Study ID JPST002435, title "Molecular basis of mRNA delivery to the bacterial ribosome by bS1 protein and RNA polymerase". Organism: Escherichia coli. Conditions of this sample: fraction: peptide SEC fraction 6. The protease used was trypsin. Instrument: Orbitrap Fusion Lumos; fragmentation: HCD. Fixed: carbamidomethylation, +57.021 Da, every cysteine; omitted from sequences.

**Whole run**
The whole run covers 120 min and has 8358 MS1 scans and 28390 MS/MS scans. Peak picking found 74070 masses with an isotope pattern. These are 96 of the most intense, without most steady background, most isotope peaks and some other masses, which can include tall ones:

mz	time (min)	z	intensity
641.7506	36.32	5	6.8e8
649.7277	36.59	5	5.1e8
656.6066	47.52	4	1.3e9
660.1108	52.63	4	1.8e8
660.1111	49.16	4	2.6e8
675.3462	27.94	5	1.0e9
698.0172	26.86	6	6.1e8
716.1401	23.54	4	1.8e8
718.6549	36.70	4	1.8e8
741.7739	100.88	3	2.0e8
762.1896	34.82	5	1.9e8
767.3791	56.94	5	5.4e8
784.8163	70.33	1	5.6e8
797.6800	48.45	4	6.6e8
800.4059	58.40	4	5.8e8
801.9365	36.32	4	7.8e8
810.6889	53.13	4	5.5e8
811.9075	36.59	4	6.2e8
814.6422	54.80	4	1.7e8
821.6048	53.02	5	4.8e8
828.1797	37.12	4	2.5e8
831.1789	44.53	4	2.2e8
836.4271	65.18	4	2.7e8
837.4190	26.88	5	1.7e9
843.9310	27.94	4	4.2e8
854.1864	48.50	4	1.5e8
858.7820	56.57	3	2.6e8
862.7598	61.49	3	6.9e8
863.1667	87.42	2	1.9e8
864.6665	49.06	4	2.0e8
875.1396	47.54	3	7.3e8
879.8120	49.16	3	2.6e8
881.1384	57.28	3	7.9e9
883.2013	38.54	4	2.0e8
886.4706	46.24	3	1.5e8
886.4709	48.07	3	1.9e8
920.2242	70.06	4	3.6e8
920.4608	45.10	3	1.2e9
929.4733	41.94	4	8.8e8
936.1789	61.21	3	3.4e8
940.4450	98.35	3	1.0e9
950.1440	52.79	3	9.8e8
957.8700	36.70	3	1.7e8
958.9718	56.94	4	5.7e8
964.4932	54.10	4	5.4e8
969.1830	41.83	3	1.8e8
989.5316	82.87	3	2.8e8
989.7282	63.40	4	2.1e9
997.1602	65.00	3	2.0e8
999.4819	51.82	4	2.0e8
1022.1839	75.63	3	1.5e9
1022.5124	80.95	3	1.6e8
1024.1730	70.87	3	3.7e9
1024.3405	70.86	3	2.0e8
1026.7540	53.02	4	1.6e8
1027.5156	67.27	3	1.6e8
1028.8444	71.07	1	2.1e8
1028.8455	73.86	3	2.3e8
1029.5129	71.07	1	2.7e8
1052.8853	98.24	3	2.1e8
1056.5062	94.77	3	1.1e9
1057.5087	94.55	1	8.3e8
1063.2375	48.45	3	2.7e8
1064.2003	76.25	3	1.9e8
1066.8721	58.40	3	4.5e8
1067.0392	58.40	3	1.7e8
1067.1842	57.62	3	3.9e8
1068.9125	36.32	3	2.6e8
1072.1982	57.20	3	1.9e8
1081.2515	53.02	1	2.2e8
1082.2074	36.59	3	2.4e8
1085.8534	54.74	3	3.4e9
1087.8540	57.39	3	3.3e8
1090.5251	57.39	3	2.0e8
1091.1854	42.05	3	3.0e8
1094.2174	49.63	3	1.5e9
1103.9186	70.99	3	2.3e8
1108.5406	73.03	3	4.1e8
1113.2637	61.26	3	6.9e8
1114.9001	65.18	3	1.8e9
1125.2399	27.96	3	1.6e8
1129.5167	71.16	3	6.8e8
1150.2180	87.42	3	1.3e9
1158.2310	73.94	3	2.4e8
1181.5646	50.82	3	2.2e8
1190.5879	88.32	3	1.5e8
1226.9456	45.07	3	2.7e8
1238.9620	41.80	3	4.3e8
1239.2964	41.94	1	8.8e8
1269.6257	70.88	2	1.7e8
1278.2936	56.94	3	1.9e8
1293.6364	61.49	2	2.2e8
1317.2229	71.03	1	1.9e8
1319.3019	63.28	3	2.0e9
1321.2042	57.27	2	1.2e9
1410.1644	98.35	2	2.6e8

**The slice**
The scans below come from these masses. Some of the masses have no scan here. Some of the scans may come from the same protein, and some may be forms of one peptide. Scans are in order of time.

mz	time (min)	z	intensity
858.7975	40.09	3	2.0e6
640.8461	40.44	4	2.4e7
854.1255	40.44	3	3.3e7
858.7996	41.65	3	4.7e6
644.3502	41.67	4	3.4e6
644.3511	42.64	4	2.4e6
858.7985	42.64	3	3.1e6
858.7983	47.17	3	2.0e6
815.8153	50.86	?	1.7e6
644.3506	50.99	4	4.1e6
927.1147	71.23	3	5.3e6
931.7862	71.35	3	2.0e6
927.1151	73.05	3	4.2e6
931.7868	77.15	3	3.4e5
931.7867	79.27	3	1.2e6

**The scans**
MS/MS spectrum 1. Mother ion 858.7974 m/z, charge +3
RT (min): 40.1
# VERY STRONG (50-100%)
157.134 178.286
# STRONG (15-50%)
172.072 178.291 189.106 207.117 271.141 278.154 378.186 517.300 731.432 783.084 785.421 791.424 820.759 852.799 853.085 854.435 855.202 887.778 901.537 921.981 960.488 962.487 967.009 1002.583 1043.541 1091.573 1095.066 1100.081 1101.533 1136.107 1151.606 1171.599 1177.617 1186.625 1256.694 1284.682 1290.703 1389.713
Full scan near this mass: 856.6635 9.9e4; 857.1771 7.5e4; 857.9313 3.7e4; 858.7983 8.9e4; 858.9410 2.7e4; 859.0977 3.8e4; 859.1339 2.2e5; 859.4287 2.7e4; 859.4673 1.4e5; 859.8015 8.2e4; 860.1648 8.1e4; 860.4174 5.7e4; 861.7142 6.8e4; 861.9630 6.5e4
Best hit: none found

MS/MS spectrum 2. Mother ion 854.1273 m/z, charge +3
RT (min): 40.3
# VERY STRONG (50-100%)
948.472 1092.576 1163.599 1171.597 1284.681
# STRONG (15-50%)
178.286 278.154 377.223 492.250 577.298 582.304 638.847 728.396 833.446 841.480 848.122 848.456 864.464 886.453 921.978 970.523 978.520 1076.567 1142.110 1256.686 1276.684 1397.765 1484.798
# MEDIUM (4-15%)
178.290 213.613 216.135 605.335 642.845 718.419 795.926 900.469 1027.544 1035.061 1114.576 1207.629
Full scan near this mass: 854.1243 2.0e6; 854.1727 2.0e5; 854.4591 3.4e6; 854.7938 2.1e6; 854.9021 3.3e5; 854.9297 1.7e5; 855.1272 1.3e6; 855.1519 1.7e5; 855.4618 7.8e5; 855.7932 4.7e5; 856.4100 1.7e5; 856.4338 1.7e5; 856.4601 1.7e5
Best hit: SLLREEIEGSGILSKDDIIDVMK (0.99)
From: DNA-directed RNA polymerase subunit beta (rpoB, P0A8V4)
Identified fragments: {"1171.597": "b11", "1092.576": "b20++", "1284.681": "b12", "1163.599": "y10", "948.472": "y8", "1276.684": "y11", "1397.765": "b13", "278.154": "y2", "848.456": "precursor-NH3+++", "377.223": "y3", "970.523": "b8", "921.978": "b17++", "1076.567": "y9", "841.480": "b7", "582.304": "y10++", "848.122": "precursor-H2O+++", "1142.110": "b21++", "577.298": "b11-H2O++", "638.847": "y11++", "1484.798": "b14", "492.250": "y4", "978.520": "b18++", "1256.686": "a12", "864.464": "b16++", "728.396": "b6", "833.446": "y7", "718.419": "y6", "1027.544": "b9", "642.845": "b12++", "1114.576": "b10", "1207.629": "b22++", "605.335": "y5", "1035.061": "b19++", "216.135": "int(SK)", "795.926": "y15++"}

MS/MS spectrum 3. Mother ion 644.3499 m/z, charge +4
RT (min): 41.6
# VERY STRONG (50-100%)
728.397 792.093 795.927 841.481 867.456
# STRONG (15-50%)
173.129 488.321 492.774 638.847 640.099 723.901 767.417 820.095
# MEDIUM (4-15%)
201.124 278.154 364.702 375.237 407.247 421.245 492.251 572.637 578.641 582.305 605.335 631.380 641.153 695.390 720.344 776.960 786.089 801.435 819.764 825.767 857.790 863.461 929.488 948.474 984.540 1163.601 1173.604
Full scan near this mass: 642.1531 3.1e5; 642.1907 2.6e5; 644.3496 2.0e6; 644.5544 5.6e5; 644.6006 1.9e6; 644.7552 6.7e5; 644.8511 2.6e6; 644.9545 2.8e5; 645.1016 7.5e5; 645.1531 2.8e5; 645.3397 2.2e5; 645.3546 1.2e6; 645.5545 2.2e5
Relative to scan 2, this peptide measures about 14.01 Da heavier. The peaks in common include that scan's y2, y4, y5, y8, y10, y10++, y11++ and y15++. Shifted by that mass: that scan's b8 to 984.540.
Best hit: SLLREEIE[+14.0157]GSGILSKDDIIDVMK (0.90)
From: DNA-directed RNA polymerase subunit beta (rpoB, P0A8V4)
Identified fragments: {"795.927": "y15++", "841.481": "b7", "792.093": "y21+++", "867.456": "y16++", "728.397": "b6", "173.129": "a2", "723.901": "y13++", "638.847": "y11++", "640.099": "precursor-NH3++++", "767.417": "y14++", "492.774": "b8++", "201.124": "b2", "582.305": "y10++", "1163.601": "y10", "984.540": "b8", "605.335": "y5", "421.245": "b7++", "695.390": "y12++", "948.474": "y8", "578.641": "y16+++", "364.702": "b6++", "278.154": "y2", "492.251": "y4"}

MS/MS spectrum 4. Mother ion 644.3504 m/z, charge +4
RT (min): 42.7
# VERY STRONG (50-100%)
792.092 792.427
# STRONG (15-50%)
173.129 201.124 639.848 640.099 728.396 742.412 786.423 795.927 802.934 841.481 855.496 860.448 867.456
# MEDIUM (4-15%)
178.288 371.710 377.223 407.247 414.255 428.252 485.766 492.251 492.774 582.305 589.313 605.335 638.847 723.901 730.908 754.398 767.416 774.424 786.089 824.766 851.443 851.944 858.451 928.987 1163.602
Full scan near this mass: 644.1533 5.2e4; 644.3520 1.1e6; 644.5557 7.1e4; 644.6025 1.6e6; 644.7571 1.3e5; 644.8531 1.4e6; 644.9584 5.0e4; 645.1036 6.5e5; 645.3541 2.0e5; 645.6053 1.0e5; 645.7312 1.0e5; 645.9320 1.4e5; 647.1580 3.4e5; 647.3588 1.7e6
Best hit: SLLRE[+14.0157]EIEGSGILSKDDIIDVMK (0.35); else SLLREE[+14.0157]IEGSGILSKDDIIDVMK (0.35); else SLLR[+14.0157]EEIEGSGILSKDDIIDVMK (0.15)
From: DNA-directed RNA polymerase subunit beta (rpoB, P0A8V4)
Identified fragments under the best match: {"792.427": "y21+++ M+1", "792.092": "y21+++", "173.129": "a2", "795.927": "y15++", "742.412": "b6", "860.448": "y16++", "640.099": "precursor-NH3++++", "639.848": "precursor-H2O++++", "201.124": "b2", "855.496": "b7", "638.847": "y11++", "605.335": "y5", "723.901": "y13++", "492.774": "b8++", "851.944": "y16-H2O++ M+1", "767.416": "y14++", "428.252": "b7++", "928.987": "b17++", "492.251": "y4", "851.443": "y16-H2O++", "754.398": "y20+++", "371.710": "b6++", "582.305": "y10++", "1163.602": "y10", "377.223": "y3"}

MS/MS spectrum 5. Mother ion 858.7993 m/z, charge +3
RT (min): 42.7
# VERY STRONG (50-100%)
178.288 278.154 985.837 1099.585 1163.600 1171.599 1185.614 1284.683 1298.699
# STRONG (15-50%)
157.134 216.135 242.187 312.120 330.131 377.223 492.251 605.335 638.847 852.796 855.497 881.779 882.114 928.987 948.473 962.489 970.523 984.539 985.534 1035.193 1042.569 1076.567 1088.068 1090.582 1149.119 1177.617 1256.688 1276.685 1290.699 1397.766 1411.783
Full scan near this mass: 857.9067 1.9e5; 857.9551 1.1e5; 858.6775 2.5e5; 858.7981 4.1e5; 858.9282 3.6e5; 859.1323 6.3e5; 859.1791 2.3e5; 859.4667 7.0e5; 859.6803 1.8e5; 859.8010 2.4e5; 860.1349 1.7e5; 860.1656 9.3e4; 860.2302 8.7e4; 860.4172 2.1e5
Best hit: SLLRE[+14.0157]EIEGSGILSKDDIIDVMK (0.35); else SLLREE[+14.0157]IEGSGILSKDDIIDVMK (0.35); else SLLR[+14.0157]EEIEGSGILSKDDIIDVMK (0.15)
From: DNA-directed RNA polymerase subunit beta (rpoB, P0A8V4)
Identified fragments under the best match: {"1099.585": "b20++", "1185.614": "b11", "278.154": "y2", "1298.699": "b12", "1163.600": "y10", "928.987": "b17++", "377.223": "y3", "1276.685": "y11", "948.473": "y8", "1411.783": "b13", "1149.119": "b21++", "852.796": "precursor-H2O+++", "985.534": "b18++", "492.251": "y4", "984.539": "b8", "605.335": "y5", "855.497": "b7", "216.135": "int(SK)", "1076.567": "y9", "638.847": "y11++", "1090.582": "b20-H2O++"}

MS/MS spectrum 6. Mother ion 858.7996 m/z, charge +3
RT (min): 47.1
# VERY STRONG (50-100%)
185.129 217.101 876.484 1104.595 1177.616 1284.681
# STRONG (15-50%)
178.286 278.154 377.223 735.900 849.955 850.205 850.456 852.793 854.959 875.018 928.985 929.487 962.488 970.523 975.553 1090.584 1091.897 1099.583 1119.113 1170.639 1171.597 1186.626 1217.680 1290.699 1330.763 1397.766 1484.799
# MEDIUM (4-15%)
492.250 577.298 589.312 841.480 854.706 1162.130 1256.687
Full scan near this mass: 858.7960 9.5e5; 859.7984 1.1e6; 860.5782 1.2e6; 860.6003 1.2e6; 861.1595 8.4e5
Best hit: none found

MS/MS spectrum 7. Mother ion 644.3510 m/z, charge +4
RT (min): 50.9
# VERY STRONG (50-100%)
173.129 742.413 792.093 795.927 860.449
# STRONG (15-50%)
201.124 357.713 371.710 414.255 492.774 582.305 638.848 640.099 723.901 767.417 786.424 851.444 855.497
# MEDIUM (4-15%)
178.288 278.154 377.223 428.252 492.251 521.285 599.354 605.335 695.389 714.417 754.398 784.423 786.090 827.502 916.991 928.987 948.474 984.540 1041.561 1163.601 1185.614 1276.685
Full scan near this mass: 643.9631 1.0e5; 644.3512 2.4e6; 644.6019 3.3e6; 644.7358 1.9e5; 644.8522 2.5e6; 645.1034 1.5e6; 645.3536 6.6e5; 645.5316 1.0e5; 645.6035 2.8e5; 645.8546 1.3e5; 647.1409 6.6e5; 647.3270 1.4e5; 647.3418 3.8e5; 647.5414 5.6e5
The same precursor as scan 3, but 9 min later. A modification may sit on another residue here, which would move the fragments between the two sites. Shared peaks include that scan's y10, y10++, y11++, y12++, y13++, y14++, y15++ and y21+++.
Best hit: SLLREE[+14.0157]IEGSGILSKDDIIDVMK (0.75); else SLLRE[+14.0157]EIEGSGILSKDDIIDVMK (0.10)
From: DNA-directed RNA polymerase subunit beta (rpoB, P0A8V4)
Identified fragments under the best match: {"795.927": "y15++", "792.093": "y21+++", "860.449": "y16++", "742.413": "b6", "173.129": "a2", "855.497": "b7", "638.848": "y11++", "723.901": "y13++", "640.099": "precursor-NH3++++", "201.124": "b2", "492.774": "b8++", "767.417": "y14++", "851.444": "y16-H2O++", "582.305": "y10++", "371.710": "b6++", "605.335": "y5", "1163.601": "y10", "948.474": "y8", "984.540": "b8", "428.252": "b7++", "278.154": "y2", "695.389": "y12++", "492.251": "y4", "377.223": "y3", "754.398": "y20+++", "916.991": "y17++", "1276.685": "y11", "1185.614": "b11", "827.502": "a7", "928.987": "b17++", "1041.561": "b9", "521.285": "b9++", "599.354": "b5", "714.417": "a6"}

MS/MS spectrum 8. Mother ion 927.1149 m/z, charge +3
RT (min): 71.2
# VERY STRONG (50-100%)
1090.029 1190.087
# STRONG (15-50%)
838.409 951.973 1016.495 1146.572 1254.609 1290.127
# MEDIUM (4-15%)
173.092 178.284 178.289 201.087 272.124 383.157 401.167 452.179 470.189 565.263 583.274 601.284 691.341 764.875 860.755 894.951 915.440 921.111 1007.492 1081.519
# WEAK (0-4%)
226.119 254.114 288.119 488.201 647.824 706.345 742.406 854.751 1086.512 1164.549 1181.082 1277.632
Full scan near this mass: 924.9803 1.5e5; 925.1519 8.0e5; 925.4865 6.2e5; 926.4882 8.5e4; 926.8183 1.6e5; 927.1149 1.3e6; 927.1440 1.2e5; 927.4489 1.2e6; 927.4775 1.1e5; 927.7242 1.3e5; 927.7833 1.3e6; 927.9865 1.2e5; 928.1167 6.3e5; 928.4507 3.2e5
Best hit: unidentified

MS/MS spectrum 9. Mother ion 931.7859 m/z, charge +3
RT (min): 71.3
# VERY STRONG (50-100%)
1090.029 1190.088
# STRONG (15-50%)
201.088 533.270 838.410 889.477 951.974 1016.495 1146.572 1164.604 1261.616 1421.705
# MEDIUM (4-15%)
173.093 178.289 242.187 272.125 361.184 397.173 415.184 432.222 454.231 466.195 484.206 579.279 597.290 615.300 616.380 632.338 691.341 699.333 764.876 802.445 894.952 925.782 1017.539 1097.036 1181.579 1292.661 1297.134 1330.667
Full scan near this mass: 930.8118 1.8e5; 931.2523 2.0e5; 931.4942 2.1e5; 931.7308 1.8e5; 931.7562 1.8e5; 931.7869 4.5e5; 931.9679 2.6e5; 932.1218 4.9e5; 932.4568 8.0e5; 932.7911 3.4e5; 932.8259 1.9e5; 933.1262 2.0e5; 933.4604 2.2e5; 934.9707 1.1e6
Best hit: EAAE[+14.0157]SLFENLFFSEDRYDLSAVGR[+14.0157] (0.40); else EAAE[+14.0157]SLFENLFFSE[+14.0157]DRYDLSAVGR (0.20); else EAAE[+14.0157]SLFENLFFSEDR[+14.0157]YDLSAVGR (0.10); else EAAE[+14.0157]SLFENLFFSED[+14.0157]RYDLSAVGR (0.10)
From: DNA-directed RNA polymerase subunit beta (rpoB, P0A8V4), if the peptide is right
Identified fragments under the best match: {"1090.029": "y18++", "1190.088": "y20++", "1016.495": "y17++", "1146.572": "y19++", "951.974": "y16++", "1261.616": "y21++", "838.410": "y14++", "201.088": "b2", "1297.134": "y22++", "272.125": "b3", "764.876": "y13++", "894.952": "y15++", "691.341": "y12++", "616.380": "y6", "397.173": "b4-H2O", "1181.579": "y20-NH3++", "925.782": "precursor-H2O+++", "597.290": "b6-H2O", "484.206": "b5-H2O", "615.300": "b6", "173.093": "a2", "415.184": "b4"}

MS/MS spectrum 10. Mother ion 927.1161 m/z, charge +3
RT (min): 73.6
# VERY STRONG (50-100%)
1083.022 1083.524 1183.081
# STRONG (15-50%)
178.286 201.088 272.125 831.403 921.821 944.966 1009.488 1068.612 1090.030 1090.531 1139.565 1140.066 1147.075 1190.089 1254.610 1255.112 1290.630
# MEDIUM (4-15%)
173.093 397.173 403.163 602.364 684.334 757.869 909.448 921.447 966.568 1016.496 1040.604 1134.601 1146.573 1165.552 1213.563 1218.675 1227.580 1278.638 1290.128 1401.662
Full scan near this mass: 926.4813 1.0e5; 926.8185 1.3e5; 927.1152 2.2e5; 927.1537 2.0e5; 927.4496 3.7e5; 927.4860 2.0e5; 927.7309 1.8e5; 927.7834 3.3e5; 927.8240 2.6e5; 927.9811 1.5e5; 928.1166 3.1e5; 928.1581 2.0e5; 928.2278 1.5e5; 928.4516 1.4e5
Best hit: EAAE[+14.0157]SLFENLFFSEDRYDLSAVGR (0.40)
From: DNA-directed RNA polymerase subunit beta (rpoB, P0A8V4), if the peptide is right
Identified fragments: {"1083.524": "y18++ M+1", "1083.022": "y18++", "1183.081": "y20++", "1140.066": "y19++ M+1", "1255.112": "y21++ M+1", "1009.488": "y17++", "1139.565": "y19++", "944.966": "y16++", "1290.630": "y22++ M+1", "831.403": "y14++", "1254.610": "y21++", "201.088": "b2", "272.125": "b3", "1290.128": "y22++", "921.447": "precursor-NH3+++", "602.364": "y6", "757.869": "y13++", "684.334": "y12++", "173.093": "a2", "397.173": "b4-H2O"}

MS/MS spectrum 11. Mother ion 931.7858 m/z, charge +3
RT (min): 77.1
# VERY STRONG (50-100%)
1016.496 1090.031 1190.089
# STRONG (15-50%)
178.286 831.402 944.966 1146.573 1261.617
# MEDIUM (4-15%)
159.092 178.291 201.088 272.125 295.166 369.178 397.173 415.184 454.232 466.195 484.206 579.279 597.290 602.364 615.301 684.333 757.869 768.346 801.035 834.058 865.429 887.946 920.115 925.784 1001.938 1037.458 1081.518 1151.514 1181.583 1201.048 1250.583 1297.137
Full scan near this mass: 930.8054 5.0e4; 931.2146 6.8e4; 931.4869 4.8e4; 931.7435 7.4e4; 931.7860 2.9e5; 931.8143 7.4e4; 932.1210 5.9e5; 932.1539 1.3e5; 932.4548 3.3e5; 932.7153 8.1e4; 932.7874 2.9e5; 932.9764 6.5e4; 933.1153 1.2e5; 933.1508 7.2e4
Best hit: EAAE[+14.0157]SLFE[+14.0157]NLFFSEDRYDLSAVGR (0.90)
From: DNA-directed RNA polymerase subunit beta (rpoB, P0A8V4)
Identified fragments: {"1090.031": "y18++", "1190.089": "y20++", "1016.496": "y17++", "1146.573": "y19++", "944.966": "y16++", "1261.617": "y21++", "831.402": "y14++", "757.869": "y13++", "272.125": "b3", "1297.137": "y22++", "925.784": "precursor-H2O+++", "397.173": "b4-H2O", "602.364": "y6", "484.206": "b5-H2O", "597.290": "b6-H2O", "887.946": "y15++", "201.088": "b2", "684.333": "y12++", "615.301": "b6", "1181.583": "y20-NH3++", "415.184": "b4", "1081.518": "y18-NH3++"}

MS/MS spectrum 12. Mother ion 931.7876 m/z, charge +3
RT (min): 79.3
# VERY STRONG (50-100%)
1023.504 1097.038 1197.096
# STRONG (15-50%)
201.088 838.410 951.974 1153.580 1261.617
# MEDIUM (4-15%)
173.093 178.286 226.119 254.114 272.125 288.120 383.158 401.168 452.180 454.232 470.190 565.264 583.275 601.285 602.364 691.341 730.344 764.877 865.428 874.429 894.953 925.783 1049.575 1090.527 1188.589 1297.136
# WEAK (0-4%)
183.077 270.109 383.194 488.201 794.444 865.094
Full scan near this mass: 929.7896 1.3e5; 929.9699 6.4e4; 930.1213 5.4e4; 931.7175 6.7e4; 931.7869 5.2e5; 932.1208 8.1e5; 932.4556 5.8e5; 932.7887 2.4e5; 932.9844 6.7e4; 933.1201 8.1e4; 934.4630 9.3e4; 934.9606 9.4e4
Best hit: EAAESLFE[+14.0157]NLFFSE[+14.0157]DRYDLSAVGR (0.35); else EAAESLFE[+14.0157]NLFFSEDR[+14.0157]YDLSAVGR (0.20); else EAAESLFE[+14.0157]NLFFSED[+14.0157]RYDLSAVGR (0.15); else EAAESLFE[+14.0157]NLFFSEDRYD[+14.0157]LSAVGR (0.15)
From: DNA-directed RNA polymerase subunit beta (rpoB, P0A8V4)
Identified fragments under the best match: {"1097.038": "y18++", "1197.096": "y20++", "1023.504": "y17++", "1153.580": "y19++", "951.974": "y16++", "1261.617": "y21++", "201.088": "b2", "838.410": "y14++", "1297.136": "y22++", "764.877": "y13++", "691.341": "y12++", "583.275": "b6-H2O", "894.953": "y15++", "272.125": "b3", "470.190": "b5-H2O", "383.158": "b4-H2O", "602.364": "y6", "401.168": "b4", "925.783": "precursor-H2O+++", "601.285": "b6", "865.428": "y22+++ M+1", "173.093": "a2", "254.114": "b3-H2O", "288.120": "int(AES)", "730.344": "b7-H2O", "1188.589": "y20-NH3++", "270.109": "int(AES-H2O)", "183.077": "b2-H2O", "488.201": "b5", "865.094": "y22+++"}

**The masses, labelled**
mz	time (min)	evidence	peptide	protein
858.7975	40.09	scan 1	unknown	-
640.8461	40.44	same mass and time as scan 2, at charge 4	SLLREEIEGSGILSKDDIIDVMK	rpoB
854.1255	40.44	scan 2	SLLREEIEGSGILSKDDIIDVMK	rpoB
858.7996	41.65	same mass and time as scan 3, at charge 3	SLLREEIE[+14.0157]GSGILSKDDIIDVMK	rpoB
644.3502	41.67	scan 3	SLLREEIE[+14.0157]GSGILSKDDIIDVMK	rpoB
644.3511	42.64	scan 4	SLLRE[+14.0157]EIEGSGILSKDDIIDVMK (site uncertain)	rpoB
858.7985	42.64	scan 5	SLLRE[+14.0157]EIEGSGILSKDDIIDVMK (site uncertain)	rpoB
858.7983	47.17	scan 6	unknown	-
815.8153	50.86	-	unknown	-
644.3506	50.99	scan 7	SLLREE[+14.0157]IEGSGILSKDDIIDVMK (site uncertain)	rpoB
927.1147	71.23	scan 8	unknown	-
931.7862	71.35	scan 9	EAAE[+14.0157]SLFENLFFSEDRYDLSAVGR[+14.0157] (only a guess)	rpoB, if the peptide is right
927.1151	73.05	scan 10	EAAE[+14.0157]SLFENLFFSEDRYDLSAVGR (only a guess)	rpoB, if the peptide is right
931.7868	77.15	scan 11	EAAE[+14.0157]SLFE[+14.0157]NLFFSEDRYDLSAVGR	rpoB
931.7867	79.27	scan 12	EAAESLFE[+14.0157]NLFFSE[+14.0157]DRYDLSAVGR (site uncertain)	rpoB

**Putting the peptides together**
- Scans 2, 3, 4, 5, 7, 11 and 12: 2 peptides of DNA-directed RNA polymerase subunit beta (rpoB, P0A8V4). These scans cover residues 379-402 and 408-430 of its 1342 residues. Scans 9 and 10 may belong here too.